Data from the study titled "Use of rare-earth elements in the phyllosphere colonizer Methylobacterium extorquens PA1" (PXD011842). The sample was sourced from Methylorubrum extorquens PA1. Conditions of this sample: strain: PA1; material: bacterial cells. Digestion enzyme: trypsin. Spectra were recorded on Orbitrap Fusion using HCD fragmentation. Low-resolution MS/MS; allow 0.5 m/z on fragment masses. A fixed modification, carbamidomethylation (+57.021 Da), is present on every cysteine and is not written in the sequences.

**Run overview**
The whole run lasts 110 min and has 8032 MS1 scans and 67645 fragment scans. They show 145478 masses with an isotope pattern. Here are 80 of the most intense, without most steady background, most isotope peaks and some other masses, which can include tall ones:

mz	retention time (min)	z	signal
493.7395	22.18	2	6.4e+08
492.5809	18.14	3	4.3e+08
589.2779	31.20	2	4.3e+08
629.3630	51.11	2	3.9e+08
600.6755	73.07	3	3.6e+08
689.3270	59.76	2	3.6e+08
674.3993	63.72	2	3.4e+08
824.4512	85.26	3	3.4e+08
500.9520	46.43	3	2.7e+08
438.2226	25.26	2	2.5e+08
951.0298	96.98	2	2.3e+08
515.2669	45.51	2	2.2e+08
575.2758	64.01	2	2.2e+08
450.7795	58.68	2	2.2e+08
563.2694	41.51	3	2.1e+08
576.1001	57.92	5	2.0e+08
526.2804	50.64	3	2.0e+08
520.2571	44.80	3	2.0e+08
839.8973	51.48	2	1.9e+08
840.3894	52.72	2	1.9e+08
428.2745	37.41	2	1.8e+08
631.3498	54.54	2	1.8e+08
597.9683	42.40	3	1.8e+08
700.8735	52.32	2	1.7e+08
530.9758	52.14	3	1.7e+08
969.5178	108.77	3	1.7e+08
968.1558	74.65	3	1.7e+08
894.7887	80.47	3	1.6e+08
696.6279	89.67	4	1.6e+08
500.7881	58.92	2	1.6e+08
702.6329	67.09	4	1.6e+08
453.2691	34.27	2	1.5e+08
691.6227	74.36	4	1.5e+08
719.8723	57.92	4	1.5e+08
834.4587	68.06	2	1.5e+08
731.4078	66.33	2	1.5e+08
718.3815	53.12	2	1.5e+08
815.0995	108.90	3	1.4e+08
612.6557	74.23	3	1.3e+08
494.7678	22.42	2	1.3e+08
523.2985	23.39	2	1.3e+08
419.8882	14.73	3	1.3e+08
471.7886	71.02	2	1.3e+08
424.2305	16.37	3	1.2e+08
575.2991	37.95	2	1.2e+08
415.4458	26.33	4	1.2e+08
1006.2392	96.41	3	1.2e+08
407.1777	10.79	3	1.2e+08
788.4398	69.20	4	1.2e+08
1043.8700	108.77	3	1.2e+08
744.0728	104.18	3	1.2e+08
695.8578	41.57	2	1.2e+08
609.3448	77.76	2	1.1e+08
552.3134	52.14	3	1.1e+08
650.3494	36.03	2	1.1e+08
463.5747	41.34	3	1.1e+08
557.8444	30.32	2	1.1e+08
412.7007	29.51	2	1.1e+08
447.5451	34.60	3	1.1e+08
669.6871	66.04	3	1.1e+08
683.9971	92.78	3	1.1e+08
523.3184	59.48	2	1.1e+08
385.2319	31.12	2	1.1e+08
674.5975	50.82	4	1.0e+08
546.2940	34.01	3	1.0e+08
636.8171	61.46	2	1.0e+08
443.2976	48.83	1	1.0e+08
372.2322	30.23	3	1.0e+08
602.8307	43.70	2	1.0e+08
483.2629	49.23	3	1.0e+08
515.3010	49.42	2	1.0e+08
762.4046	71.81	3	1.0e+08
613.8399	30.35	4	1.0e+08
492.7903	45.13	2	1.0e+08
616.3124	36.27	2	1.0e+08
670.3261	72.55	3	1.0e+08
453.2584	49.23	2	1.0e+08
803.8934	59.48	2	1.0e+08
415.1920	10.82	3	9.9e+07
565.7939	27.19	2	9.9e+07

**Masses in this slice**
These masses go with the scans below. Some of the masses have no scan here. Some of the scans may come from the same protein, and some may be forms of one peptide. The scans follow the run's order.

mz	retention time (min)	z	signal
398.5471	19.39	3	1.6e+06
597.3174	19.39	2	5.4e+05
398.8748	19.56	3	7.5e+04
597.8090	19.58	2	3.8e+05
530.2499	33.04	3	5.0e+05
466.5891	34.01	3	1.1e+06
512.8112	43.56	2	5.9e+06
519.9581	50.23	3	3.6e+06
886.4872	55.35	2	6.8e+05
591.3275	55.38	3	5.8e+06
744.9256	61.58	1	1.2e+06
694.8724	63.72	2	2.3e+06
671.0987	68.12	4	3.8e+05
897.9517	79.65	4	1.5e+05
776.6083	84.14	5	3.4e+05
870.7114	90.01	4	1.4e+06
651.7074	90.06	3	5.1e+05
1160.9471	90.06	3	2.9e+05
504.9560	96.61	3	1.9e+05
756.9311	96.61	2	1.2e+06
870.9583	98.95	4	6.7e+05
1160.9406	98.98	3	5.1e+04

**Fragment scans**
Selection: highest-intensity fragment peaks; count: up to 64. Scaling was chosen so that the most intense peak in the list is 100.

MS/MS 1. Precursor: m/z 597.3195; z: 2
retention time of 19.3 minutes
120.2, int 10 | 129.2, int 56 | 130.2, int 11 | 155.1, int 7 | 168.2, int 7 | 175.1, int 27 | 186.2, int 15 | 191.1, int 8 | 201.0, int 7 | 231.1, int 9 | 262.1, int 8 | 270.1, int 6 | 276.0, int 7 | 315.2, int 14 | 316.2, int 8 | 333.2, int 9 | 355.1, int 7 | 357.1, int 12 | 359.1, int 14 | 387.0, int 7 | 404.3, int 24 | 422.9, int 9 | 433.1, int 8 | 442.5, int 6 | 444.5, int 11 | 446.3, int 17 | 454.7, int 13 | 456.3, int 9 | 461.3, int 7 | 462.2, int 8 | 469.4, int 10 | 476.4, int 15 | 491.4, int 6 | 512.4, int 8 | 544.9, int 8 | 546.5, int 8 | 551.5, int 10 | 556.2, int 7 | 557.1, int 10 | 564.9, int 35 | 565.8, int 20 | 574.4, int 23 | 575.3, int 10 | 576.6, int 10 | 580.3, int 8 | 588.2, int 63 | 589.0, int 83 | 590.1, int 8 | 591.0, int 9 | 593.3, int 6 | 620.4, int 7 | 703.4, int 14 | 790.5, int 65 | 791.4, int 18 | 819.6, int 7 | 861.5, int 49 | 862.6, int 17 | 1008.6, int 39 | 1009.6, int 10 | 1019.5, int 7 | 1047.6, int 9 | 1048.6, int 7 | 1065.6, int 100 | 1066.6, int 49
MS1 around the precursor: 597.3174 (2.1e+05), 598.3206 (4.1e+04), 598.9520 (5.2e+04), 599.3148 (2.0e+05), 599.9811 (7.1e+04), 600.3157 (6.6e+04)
Assignment: KGFASEQAISR (prob. 99%)
Fragment matches: 175.1 y_1, 262.1 y_2, 446.3 y_4, 574.4 y_5, 703.4 y_6, 790.5 y_7, 861.5 y_8, 1008.6 y_9, 1065.6 y_10, 186.2 b_2, 333.2 b_3, 404.3 b_4, 491.4 b_5, 620.4 b_6, 819.6 b_8, 1019.5 b_10, 1047.6 y_10-H2O, 168.2 b_2-H2O, 315.2 b_3-H2O, 588.2 prec-H2O^2, 120.2 imm(F), 575.3 y_5 iso1, 791.4 y_7 iso1, 862.6 y_8 iso1, 1009.6 y_9 iso1, 1066.6 y_10 iso1

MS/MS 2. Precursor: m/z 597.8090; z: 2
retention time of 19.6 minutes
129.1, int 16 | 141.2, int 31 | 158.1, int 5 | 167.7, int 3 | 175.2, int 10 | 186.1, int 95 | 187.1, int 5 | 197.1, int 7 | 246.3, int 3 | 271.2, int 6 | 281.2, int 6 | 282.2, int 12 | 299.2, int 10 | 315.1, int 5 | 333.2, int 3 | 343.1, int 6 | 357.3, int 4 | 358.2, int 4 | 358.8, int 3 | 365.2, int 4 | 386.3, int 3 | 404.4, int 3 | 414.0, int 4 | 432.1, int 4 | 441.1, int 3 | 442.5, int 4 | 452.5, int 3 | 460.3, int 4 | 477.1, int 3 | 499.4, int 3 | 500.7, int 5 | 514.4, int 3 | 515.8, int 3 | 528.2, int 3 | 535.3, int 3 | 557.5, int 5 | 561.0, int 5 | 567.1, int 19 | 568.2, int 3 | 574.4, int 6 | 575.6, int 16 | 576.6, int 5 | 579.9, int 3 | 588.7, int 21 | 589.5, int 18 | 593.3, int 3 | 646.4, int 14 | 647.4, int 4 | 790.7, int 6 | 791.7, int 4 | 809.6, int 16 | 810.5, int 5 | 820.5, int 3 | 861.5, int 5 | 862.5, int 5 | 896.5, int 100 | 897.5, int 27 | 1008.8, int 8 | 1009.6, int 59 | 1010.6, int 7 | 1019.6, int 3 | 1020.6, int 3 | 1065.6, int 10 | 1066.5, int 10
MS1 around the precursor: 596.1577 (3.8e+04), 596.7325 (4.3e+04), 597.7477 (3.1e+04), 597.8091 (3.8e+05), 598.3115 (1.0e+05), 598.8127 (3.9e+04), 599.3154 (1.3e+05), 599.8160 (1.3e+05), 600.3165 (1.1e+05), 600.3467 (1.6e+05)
Against scan 1, this peptide measures about 0.98 Da heavier. Recurring here: scan 1's b_2, b_3, b_4 and y_1.
Assignment: KGFASEQ(+0.98)AISR (prob. 90%)
Fragment matches: 175.2 y_1, 862.5 y_8, 1009.6 y_9, 1066.5 y_10, 186.1 b_2, 333.2 b_3, 404.4 b_4, 820.5 b_8, 1020.6 b_10, 357.3 y_3-H2O, 358.2 y_3-NH3, 386.3 b_4-H2O, 588.7 prec-H2O^2, 1010.6 y_9 iso1

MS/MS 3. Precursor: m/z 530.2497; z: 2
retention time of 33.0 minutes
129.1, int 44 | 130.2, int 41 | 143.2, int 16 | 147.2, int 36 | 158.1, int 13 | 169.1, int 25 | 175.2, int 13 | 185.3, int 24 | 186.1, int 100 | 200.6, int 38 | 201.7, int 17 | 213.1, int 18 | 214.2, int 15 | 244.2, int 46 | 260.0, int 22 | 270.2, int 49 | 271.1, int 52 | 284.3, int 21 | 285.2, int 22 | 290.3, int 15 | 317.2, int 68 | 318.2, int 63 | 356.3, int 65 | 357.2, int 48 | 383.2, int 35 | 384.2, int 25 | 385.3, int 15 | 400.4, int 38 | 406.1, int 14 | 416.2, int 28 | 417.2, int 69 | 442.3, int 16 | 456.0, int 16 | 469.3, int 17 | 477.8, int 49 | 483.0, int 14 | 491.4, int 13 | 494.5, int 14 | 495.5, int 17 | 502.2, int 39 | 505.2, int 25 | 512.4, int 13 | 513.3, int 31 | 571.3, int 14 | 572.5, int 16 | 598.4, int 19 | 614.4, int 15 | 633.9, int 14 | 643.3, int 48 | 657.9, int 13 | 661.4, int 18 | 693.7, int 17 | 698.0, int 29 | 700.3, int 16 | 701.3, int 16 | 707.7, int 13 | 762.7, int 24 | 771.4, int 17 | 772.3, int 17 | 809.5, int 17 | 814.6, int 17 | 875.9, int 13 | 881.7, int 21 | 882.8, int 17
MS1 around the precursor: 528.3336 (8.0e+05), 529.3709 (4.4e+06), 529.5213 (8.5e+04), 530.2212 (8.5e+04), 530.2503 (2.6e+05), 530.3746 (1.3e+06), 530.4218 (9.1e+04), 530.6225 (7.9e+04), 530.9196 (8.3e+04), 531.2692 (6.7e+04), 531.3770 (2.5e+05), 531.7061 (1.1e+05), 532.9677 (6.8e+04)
Assignment: no peptide assigned

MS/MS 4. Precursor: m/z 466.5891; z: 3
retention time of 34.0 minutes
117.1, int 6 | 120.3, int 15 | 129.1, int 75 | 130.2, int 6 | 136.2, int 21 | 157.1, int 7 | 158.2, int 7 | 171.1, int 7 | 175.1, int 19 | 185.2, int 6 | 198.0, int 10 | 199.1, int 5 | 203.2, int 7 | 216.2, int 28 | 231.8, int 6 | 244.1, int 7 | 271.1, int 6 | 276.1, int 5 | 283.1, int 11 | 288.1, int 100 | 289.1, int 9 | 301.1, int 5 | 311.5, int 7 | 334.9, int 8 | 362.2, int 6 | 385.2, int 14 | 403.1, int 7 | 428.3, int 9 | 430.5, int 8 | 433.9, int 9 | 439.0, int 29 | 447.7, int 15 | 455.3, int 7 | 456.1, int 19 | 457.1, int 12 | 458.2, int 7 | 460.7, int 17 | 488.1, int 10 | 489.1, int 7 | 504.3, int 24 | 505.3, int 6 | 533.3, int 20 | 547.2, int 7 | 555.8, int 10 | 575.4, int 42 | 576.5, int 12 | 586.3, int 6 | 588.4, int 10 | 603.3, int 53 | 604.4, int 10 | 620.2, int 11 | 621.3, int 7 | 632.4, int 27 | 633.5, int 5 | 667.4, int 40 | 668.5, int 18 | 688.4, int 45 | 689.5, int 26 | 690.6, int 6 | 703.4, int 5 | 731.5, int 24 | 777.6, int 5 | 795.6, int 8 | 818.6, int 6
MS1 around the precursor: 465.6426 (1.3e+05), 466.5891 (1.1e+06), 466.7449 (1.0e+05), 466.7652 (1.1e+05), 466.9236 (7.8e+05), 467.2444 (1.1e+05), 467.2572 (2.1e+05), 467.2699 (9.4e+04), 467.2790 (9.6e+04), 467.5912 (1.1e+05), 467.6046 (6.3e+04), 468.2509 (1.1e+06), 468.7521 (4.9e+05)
Assignment: RVEAFKYTDLR (prob. 99%)
Fragment matches: 175.1 y_1, 288.1 y_2, 403.1 y_3, 504.3 y_4, 667.4 y_5, 385.2 b_3, 456.1 b_4, 603.3 b_5, 731.5 b_6, 447.7 b_7^2, 555.8 b_9^2, 157.1 y_1-H2O, 271.1 y_2-NH3, 129.1 a_1, 460.7 prec-H2O^3, 136.2 imm(Y), 505.3 y_4 iso1, 604.4 b_5 iso1, 668.5 y_5 iso1

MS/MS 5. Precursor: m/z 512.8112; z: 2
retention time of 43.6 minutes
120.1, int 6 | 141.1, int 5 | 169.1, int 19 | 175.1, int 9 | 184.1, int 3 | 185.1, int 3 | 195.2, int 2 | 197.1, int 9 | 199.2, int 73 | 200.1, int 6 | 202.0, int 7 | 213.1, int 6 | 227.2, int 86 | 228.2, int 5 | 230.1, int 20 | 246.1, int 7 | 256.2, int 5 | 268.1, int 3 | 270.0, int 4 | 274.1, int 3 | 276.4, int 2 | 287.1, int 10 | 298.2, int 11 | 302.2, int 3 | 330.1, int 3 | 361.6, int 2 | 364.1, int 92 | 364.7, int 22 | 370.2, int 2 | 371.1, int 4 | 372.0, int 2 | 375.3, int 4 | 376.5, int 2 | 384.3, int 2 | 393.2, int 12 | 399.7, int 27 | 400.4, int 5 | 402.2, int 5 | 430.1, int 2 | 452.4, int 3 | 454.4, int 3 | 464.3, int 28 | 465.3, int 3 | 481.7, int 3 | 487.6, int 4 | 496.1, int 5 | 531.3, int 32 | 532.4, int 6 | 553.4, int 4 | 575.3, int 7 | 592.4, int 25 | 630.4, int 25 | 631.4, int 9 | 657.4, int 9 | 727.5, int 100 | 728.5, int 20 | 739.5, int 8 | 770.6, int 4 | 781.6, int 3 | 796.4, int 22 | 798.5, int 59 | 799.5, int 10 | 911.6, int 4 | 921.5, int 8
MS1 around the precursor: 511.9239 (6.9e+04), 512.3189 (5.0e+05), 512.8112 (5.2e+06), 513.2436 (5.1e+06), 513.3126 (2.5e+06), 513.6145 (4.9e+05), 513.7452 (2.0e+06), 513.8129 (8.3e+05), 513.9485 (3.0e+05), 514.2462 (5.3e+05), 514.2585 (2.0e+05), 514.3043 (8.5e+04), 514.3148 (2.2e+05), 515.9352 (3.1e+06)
Assignment: LLAPVEQVR (prob. 99%)
Fragment matches: 175.1 y_1, 274.1 y_2, 402.2 y_3, 531.3 y_4, 630.4 y_5, 727.5 y_6, 364.1 y_6^2, 798.5 y_7, 399.7 y_7^2, 911.6 y_8, 227.2 b_2, 298.2 b_3, 256.2 y_2-H2O, 384.3 y_3-H2O, 199.2 a_2, 532.4 y_4 iso1, 631.4 y_5 iso1, 728.5 y_6 iso1, 799.5 y_7 iso1

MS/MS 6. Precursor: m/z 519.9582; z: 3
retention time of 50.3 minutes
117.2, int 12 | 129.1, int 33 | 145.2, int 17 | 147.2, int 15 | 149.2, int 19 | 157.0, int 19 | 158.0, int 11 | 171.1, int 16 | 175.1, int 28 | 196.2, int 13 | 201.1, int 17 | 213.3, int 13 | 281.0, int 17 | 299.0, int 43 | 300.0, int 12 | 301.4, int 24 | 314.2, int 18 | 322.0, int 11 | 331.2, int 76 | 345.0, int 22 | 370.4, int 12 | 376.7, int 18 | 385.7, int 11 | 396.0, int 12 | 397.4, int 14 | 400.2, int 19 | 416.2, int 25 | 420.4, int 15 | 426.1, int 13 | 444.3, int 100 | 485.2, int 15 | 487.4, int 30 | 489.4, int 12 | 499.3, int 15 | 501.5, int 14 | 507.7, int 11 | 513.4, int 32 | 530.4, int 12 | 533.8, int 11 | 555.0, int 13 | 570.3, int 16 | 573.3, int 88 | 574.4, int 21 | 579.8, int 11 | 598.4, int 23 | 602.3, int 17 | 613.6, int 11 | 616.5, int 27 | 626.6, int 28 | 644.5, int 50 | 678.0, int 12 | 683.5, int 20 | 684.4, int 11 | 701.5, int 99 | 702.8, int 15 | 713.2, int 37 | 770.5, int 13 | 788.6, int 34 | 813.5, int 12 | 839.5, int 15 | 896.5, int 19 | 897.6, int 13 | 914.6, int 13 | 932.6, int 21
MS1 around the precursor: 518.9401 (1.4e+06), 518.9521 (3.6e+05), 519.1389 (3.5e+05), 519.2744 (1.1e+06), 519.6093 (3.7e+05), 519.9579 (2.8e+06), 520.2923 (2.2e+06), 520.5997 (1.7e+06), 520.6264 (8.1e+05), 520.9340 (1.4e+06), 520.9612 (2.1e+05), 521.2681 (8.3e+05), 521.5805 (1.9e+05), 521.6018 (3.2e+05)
Assignment: HAPLGLVAAGRADPGR (prob. 25%)
Fragment matches: 175.1 y_1, 444.3 y_4, 400.2 y_8^2, 570.3 y_12^2, 513.4 b_11-H2O^2

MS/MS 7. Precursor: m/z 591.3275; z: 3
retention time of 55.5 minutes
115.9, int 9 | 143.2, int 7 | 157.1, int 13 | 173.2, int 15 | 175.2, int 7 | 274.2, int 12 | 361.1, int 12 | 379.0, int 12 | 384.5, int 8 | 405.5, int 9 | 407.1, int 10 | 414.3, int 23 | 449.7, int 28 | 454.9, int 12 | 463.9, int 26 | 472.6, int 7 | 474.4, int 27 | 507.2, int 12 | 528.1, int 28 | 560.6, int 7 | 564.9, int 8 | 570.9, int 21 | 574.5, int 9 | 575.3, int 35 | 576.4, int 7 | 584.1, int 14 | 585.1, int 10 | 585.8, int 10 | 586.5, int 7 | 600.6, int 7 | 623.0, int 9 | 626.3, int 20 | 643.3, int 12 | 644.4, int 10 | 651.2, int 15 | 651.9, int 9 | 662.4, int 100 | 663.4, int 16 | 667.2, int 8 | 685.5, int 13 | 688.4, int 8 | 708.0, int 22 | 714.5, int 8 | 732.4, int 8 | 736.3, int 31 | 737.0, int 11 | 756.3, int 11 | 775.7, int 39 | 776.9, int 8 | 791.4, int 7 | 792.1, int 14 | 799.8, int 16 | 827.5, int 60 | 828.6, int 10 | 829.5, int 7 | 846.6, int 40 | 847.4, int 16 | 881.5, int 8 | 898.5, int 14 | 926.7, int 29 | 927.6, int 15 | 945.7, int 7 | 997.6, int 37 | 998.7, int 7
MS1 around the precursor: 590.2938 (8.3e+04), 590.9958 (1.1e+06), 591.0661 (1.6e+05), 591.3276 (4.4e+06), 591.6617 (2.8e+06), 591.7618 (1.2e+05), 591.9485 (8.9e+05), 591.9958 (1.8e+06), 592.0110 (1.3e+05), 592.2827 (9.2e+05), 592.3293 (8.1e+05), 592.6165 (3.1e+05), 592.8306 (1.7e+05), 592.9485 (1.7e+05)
Assignment: LNREGDAAVALSTLSVR (prob. 99%)
Fragment matches: 175.2 y_1, 274.2 y_2, 361.1 y_3, 474.4 y_4, 575.3 y_5, 662.4 y_6, 775.7 y_7, 846.6 y_8, 945.7 y_9, 685.5 b_6, 756.3 b_7, 827.5 b_8, 414.3 b_8^2, 926.7 b_9, 463.9 b_9^2, 997.6 b_10, 799.8 b_16^2, 157.1 y_1-H2O, 454.9 b_9-H2O^2, 576.4 y_5 iso1, 663.4 y_6 iso1, 828.6 b_8 iso1, 847.4 y_8 iso1, 927.6 b_9 iso1

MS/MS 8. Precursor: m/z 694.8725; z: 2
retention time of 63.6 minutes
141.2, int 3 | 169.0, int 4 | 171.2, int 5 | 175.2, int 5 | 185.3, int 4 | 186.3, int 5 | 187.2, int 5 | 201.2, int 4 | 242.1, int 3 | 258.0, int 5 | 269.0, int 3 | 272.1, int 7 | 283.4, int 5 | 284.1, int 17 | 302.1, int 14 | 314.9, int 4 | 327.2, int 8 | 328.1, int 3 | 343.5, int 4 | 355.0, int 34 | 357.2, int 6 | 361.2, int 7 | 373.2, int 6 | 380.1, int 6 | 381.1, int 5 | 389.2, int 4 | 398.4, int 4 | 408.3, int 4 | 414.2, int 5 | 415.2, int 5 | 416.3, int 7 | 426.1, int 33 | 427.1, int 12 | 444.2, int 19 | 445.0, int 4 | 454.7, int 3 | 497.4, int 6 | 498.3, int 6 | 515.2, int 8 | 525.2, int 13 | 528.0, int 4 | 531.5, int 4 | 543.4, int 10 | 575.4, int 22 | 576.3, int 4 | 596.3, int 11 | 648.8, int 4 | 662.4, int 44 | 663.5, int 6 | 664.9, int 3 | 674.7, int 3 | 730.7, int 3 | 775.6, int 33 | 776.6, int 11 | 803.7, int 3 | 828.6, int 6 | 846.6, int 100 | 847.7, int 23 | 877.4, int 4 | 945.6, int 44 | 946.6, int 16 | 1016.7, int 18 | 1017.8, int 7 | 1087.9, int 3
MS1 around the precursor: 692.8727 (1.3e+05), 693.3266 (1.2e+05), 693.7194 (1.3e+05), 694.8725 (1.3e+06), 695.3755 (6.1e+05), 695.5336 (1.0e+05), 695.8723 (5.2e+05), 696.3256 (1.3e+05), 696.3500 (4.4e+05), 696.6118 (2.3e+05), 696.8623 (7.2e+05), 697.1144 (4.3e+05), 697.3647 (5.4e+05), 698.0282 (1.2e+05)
Relative to scan 7, the neutral mass is about 383.23 Da lighter. The peaks in common include that scan's y_1, y_3, y_5, y_6, y_7, y_8 and y_9. Shifted by that mass: that scan's b_6 to 302.1 (b_3 here), b_7 to 373.2 (b_4 here), b_8 to 444.2 (b_5 here), b_9 to 543.4 (b_6 here).
Assignment: EGDAAVALSTLSVR (prob. 99%)
Fragment matches: 175.2 y_1, 361.2 y_3, 575.4 y_5, 662.4 y_6, 775.6 y_7, 846.6 y_8, 945.6 y_9, 1016.7 y_10, 187.2 b_2, 302.1 b_3, 373.2 b_4, 444.2 b_5, 543.4 b_6, 828.6 y_8-H2O, 169.0 b_2-H2O, 284.1 b_3-H2O, 355.0 b_4-H2O, 426.1 b_5-H2O, 525.2 b_6-H2O, 596.3 b_7-H2O, 515.2 a_6, 427.1 b_5-H2O iso1, 445.0 b_5 iso1, 576.3 y_5 iso1, 663.5 y_6 iso1, 776.6 y_7 iso1, 847.7 y_8 iso1, 946.6 y_9 iso1, 1017.8 y_10 iso1

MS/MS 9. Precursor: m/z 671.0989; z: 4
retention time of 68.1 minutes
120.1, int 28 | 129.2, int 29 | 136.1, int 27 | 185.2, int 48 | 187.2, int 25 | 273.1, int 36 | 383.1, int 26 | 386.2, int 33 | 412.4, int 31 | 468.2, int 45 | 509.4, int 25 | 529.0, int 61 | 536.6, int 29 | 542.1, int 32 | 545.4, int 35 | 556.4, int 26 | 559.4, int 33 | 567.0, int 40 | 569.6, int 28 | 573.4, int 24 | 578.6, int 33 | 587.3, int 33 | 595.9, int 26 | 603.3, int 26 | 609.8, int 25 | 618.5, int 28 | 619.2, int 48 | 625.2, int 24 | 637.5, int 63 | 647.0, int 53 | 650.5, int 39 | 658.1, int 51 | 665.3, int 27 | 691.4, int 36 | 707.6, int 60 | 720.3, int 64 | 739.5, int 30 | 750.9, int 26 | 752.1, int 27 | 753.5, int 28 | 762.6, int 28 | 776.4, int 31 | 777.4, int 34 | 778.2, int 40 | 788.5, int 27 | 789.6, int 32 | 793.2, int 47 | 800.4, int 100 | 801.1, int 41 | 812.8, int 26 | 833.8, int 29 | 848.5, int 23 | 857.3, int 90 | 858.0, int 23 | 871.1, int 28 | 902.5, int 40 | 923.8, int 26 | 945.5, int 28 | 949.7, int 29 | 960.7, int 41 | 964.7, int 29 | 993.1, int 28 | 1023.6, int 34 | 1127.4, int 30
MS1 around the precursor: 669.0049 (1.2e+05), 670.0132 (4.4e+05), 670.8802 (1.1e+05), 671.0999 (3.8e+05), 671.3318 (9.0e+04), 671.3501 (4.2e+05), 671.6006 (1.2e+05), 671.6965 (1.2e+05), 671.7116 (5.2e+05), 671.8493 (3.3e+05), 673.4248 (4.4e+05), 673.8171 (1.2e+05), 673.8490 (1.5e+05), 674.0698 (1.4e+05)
Assignment: TGNLVVISGQICFGPDGTLDPAHKGK (prob. 99%)
Fragment matches: 637.5 y_6, 1023.6 y_10, 618.5 y_12^2, 647.0 y_13^2, 720.3 y_14^2, 800.4 y_15^2, 857.3 y_16^2, 949.7 y_18^2, 993.1 y_19^2, 273.1 b_3, 386.2 b_4, 129.2 y_1-H2O, 187.2 y_2-NH3, 556.4 a_6, 120.1 imm(F)

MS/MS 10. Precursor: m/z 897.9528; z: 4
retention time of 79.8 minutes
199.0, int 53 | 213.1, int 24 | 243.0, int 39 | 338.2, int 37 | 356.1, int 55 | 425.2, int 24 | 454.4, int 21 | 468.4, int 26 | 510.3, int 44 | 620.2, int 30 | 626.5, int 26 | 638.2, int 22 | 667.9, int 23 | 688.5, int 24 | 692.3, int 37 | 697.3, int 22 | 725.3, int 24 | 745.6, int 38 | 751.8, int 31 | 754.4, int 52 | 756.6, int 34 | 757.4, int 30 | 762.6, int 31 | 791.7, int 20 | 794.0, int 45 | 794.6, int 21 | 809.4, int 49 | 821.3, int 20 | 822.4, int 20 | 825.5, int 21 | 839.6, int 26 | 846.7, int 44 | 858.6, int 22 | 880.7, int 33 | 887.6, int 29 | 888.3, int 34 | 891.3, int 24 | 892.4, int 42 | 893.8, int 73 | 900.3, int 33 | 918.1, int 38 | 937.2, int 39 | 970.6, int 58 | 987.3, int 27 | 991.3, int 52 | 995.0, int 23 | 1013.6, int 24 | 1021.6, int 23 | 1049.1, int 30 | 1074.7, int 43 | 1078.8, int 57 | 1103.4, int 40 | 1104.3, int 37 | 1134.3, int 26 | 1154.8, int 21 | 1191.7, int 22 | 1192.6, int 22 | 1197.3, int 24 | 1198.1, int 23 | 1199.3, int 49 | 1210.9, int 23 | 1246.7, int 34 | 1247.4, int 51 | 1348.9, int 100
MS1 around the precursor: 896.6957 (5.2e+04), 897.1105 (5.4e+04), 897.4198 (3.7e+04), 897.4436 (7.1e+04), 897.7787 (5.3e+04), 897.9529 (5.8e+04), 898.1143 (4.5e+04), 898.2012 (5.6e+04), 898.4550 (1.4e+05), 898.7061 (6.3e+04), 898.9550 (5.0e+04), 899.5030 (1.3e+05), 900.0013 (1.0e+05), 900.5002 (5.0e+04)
Assignment: QNLPDLVLGNEEGNDFVVENKDIELEAGKAYR (prob. 90%)
Fragment matches: 338.2 y_2, 454.4 y_8^2, 991.3 y_17^2, 1134.3 y_20^2, 756.6 y_20^3, 880.7 y_23^3, 1348.9 y_24^2, 937.2 y_25^3, 1078.8 y_29^3, 243.0 b_2, 356.1 b_3, 425.2 a_4

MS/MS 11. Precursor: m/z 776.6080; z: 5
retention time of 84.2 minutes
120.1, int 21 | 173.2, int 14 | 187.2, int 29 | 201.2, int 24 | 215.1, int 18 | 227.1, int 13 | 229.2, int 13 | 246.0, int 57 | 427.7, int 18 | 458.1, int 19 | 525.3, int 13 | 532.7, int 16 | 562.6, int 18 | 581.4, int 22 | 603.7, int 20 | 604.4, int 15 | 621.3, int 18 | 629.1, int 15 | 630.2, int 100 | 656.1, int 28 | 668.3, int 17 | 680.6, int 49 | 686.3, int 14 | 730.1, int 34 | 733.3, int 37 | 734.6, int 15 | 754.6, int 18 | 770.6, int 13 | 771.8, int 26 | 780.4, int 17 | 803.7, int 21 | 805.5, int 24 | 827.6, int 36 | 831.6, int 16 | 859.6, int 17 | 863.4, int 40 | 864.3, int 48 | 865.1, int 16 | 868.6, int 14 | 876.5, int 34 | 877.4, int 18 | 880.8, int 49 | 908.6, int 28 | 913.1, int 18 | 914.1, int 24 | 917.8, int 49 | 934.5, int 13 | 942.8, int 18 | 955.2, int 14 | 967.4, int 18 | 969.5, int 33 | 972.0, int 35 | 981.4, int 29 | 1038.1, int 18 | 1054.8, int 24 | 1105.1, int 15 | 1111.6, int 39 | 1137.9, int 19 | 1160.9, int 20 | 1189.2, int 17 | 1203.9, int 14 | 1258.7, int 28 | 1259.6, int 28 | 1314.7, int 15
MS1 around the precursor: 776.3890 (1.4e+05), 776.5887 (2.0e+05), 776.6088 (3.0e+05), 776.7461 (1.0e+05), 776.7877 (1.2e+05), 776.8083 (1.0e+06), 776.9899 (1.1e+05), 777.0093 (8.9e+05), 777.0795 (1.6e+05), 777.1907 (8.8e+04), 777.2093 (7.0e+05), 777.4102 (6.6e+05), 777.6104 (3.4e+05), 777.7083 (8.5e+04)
Assignment: LTFVNGHLVASLSDLDRVPEGVTVTPLNEAMGKGDAR (prob. 99%)
Fragment matches: 246.0 y_2, 734.6 y_7, 805.5 y_8, 934.5 y_9, 581.4 y_11^2, 1258.7 y_12, 630.2 y_12^2, 680.6 y_13^2, 730.1 y_14^2, 780.4 y_15^2, 733.3 y_21^3, 876.5 y_25^3, 215.1 b_2, 981.4 b_9, 969.5 b_18^2, 1111.6 b_21^2, 1160.9 b_22^2, 187.2 a_2, 604.4 a_6, 914.1 y_18-H2O^2 or y_26^3, 120.1 imm(F)

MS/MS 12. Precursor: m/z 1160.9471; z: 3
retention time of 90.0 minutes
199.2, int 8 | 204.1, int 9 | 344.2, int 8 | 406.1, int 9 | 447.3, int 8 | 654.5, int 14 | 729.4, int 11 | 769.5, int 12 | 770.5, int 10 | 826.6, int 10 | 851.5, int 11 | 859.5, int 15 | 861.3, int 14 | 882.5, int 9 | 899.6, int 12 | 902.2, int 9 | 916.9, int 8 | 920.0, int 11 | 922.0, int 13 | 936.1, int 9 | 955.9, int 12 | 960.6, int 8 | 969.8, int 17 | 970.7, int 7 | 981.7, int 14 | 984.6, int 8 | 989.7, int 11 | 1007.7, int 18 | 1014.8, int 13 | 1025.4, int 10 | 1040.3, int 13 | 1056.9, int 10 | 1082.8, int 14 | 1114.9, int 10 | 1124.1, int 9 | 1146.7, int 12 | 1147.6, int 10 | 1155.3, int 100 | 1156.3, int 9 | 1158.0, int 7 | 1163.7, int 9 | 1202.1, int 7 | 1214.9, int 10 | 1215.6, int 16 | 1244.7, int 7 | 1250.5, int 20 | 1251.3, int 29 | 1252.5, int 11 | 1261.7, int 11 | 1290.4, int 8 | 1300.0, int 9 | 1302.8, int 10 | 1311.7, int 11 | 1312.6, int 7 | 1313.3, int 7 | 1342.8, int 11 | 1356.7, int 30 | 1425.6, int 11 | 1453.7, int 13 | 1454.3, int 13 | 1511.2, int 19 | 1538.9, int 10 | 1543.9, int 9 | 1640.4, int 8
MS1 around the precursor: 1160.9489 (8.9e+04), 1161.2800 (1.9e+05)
Assignment: LTFVNGHLVASLSDLDRVPEGVTVTPLNEAMGK selected as M+1 (prob. 90%)
Fragment matches: 204.1 y_2, 406.1 y_4, 859.5 y_8, 960.6 y_9, 899.6 y_17^2, 1114.9 y_21^2, 1214.9 y_23^2, 1250.5 y_24^2, 1300.0 y_25^2, 1356.7 y_26^2, 1453.7 y_28^2, 1040.3 y_30^3, 769.5 b_7, 882.5 b_8, 981.7 b_9, 920.0 b_17^2, 969.8 b_18^2, 1082.8 b_20^2, 344.2 b_3-H2O, 1202.1 b_23-H2O^2, 1311.7 b_25^2 or a_13

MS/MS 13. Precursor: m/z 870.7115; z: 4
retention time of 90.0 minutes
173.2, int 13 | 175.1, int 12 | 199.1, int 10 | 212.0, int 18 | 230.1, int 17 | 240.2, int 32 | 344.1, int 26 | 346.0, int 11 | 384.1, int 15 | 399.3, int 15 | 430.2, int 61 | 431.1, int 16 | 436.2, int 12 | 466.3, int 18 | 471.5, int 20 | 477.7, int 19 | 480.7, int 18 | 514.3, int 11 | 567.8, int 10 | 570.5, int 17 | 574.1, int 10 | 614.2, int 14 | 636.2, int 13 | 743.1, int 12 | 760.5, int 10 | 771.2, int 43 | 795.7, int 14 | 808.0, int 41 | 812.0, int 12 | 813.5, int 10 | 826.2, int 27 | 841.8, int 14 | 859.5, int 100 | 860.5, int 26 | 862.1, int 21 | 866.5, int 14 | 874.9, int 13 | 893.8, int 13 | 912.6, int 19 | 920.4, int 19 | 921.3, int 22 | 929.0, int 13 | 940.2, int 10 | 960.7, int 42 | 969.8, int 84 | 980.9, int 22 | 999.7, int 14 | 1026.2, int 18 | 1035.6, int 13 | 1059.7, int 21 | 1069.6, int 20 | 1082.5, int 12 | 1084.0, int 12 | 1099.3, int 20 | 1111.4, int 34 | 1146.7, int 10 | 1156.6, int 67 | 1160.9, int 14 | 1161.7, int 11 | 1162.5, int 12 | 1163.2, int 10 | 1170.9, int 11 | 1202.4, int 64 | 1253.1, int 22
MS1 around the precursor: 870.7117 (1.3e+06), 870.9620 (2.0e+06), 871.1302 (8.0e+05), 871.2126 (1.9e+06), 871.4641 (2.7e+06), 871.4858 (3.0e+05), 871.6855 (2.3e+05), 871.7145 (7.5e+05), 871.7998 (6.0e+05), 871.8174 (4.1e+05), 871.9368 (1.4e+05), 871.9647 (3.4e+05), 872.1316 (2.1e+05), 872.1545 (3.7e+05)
Against scan 11, this peptide measures about 399.19 Da lighter. Recurring here: scan 11's b_18^2 and b_21^2. Moved by the same mass, divided by the ion's charge: scan 11's y_12 to 859.5 (y_8 here), y_12^2 to 430.2 (y_8^2 here).
Assignment: LTFVNGHLVASLSDLDRVPEGVTVTPLNEAMGK (prob. 90%)
Fragment matches: 859.5 y_8, 430.2 y_8^2, 960.7 y_9, 1059.7 y_10, 570.5 b_11^2, 920.4 b_17^2, 969.8 b_18^2, 1111.4 b_21^2, 808.0 b_23^3, 874.9 b_25^3, 1202.4 b_23-H2O^2, 1160.9 y_11 or b_22^2, 866.5 prec-H2O^4, 860.5 y_8 iso1

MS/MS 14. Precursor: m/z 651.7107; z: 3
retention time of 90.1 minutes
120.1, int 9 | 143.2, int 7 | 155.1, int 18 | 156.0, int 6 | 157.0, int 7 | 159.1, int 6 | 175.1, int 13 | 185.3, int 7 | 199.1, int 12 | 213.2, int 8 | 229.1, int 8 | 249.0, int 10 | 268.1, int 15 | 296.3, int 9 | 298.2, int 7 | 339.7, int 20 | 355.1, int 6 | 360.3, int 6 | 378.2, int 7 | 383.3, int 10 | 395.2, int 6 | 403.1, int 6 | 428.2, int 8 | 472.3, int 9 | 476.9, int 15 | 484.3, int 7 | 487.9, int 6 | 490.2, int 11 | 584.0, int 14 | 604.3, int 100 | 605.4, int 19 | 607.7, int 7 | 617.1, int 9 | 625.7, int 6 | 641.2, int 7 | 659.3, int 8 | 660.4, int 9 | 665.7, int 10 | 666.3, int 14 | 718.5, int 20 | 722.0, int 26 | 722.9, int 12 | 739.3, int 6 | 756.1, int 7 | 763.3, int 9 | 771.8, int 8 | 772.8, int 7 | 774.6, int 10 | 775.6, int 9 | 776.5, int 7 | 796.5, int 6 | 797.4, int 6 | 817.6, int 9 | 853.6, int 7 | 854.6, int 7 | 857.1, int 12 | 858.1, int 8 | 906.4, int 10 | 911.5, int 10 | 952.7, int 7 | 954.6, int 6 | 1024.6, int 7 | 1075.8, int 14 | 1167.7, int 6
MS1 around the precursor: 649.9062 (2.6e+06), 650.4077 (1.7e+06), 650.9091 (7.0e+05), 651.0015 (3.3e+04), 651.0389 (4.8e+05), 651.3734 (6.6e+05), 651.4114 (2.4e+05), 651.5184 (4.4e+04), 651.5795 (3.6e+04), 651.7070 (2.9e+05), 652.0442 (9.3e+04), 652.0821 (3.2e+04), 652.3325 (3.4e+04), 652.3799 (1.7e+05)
Assignment: no confident match

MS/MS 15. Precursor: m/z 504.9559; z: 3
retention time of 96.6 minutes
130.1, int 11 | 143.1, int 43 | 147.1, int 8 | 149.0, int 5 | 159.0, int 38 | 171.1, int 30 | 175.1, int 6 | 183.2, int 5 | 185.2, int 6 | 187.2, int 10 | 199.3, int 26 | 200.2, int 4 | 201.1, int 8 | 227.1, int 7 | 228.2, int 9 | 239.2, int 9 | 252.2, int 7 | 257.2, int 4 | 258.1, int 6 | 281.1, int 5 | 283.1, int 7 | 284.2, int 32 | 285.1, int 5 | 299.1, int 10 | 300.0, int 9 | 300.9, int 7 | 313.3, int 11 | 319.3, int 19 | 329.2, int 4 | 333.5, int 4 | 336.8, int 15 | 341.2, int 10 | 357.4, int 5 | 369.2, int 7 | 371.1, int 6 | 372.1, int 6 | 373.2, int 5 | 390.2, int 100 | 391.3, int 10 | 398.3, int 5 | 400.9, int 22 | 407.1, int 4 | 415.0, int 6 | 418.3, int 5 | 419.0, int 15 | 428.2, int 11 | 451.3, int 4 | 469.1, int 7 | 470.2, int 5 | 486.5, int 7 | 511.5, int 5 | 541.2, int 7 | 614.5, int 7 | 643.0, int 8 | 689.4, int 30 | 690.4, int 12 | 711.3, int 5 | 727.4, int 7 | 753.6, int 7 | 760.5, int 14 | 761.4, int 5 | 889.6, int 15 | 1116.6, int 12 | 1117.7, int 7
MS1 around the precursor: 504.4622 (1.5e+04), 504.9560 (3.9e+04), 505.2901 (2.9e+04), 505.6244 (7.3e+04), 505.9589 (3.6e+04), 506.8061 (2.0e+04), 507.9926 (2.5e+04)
Assignment: AVLIGGIEAWLASRG (prob. 99%)
Fragment matches: 319.3 y_3, 390.2 y_4, 252.2 y_5^2, 689.4 y_6, 760.5 y_7, 889.6 y_8, 1116.6 y_11, 171.1 b_2, 284.2 b_3, 199.3 b_4^2, 511.5 b_6, 753.6 b_8, 143.1 a_2, 159.0 imm(W), 391.3 y_4 iso1, 690.4 y_6 iso1, 761.4 y_7 iso1, 1117.7 y_11 iso1

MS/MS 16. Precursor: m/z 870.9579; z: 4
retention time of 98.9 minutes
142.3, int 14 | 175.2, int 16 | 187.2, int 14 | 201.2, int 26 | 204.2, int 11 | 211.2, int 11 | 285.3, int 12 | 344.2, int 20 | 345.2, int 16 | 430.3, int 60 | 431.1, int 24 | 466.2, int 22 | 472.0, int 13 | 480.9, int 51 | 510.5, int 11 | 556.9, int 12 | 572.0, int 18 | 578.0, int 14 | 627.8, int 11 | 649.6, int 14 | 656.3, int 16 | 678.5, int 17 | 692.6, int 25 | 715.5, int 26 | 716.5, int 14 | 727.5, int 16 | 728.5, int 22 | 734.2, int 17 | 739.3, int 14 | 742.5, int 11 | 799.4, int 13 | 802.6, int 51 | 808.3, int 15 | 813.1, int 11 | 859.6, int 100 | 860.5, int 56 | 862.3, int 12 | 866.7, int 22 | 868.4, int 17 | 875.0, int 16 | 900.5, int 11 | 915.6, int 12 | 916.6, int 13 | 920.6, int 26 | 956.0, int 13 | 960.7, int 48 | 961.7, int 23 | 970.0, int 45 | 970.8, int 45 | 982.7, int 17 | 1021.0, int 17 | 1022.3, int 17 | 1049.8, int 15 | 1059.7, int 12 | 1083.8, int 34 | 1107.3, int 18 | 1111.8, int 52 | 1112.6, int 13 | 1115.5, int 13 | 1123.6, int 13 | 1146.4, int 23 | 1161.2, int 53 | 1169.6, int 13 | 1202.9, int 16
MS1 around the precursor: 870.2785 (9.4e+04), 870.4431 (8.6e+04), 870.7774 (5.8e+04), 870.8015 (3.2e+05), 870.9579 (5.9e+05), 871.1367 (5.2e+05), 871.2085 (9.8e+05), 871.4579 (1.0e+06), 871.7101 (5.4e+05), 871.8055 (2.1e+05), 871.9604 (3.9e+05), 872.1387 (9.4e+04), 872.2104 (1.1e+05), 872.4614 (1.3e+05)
Against scan 13, this peptide measures about 0.99 Da heavier. The peaks in common include scan 13's b_18^2, b_21^2, b_23^3, b_25^3, y_8, y_8^2, y_9 and y_10.
Assignment: LTFVN(+0.98)GHLVASLSDLDRVPEGVTVTPLNEAMGK (prob. 85%)
Fragment matches: 204.2 y_2, 859.6 y_8, 430.3 y_8^2, 960.7 y_9, 480.9 y_9^2, 1059.7 y_10, 982.7 b_9, 728.5 b_14^2, 920.6 b_17^2, 970.0 b_18^2, 1111.8 b_21^2, 1161.2 b_22^2, 808.3 b_23^3, 875.0 b_25^3, 1049.8 b_30^3, 344.2 b_3-H2O, 187.2 a_2 or y_2-NH3, 1123.6 b_11-NH3 or y_32^3, 860.5 y_8 iso1, 961.7 y_9 iso1

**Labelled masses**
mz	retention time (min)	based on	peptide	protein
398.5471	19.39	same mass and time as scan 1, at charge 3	KGFASEQAISR	SufD family Fe-S cluster assembly protein (A0AAX3WF51)
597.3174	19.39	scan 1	KGFASEQAISR	SufD family Fe-S cluster assembly protein (A0AAX3WF51)
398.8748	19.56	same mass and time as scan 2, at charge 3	KGFASEQ(+0.98)AISR	SufD family Fe-S cluster assembly protein (A0AAX3WF51)
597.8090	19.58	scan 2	KGFASEQ(+0.98)AISR	SufD family Fe-S cluster assembly protein (A0AAX3WF51)
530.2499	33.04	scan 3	unlabelled	-
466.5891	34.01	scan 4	RVEAFKYTDLR	SufD family Fe-S cluster assembly protein (A0AAX3WF51)
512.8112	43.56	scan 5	LLAPVEQVR	SufD family Fe-S cluster assembly protein (A0AAX3WF51)
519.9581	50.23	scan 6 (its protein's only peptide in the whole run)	HAPLGLVAAGRADPGR (only a guess)	Uncharacterized protein (A0A2N9ATD4), if the peptide is right (rests on one peptide)
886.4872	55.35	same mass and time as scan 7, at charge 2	LNREGDAAVALSTLSVR	SufD family Fe-S cluster assembly protein (A0AAX3WF51)
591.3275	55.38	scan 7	LNREGDAAVALSTLSVR	SufD family Fe-S cluster assembly protein (A0AAX3WF51)
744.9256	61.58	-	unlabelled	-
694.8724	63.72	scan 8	EGDAAVALSTLSVR	SufD family Fe-S cluster assembly protein (A0AAX3WF51)
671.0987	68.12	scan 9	TGNLVVISGQICFGPDGTLDPAHKGK	Endoribonuclease L-PSP (A0A1S1P1T9)
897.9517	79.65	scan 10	QNLPDLVLGNEEGNDFVVENKDIELEAGKAYR	Copper-binding protein (A0AAX3WNX9)
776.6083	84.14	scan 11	LTFVNGHLVASLSDLDRVPEGVTVTPLNEAMGKGDAR	SufD family Fe-S cluster assembly protein (A0AAX3WF51)
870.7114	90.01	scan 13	LTFVNGHLVASLSDLDRVPEGVTVTPLNEAMGK	SufD family Fe-S cluster assembly protein (A0AAX3WF51)
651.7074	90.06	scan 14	unlabelled	-
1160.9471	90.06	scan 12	LTFVNGHLVASLSDLDRVPEGVTVTPLNEAMGK selected as M+1	SufD family Fe-S cluster assembly protein (A0AAX3WF51)
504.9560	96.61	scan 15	AVLIGGIEAWLASRG	SufD family Fe-S cluster assembly protein (A0AAX3WF51)
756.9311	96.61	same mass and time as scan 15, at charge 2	AVLIGGIEAWLASRG	SufD family Fe-S cluster assembly protein (A0AAX3WF51)
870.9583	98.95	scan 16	LTFVN(+0.98)GHLVASLSDLDRVPEGVTVTPLNEAMGK	SufD family Fe-S cluster assembly protein (A0AAX3WF51)
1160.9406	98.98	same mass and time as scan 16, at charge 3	LTFVN(+0.98)GHLVASLSDLDRVPEGVTVTPLNEAMGK	SufD family Fe-S cluster assembly protein (A0AAX3WF51)

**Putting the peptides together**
- Scans 1, 2, 4, 5, 7, 8, 11, 12, 13, 15 and 16: 8 peptides of SufD family Fe-S cluster assembly protein (KEC54_22400, A0AAX3WF51, Methylorubrum extorquens). These scans cover residues 24-34, 50-60, 96-132, 135-143, 236-252 and 426-440 of its 440 residues.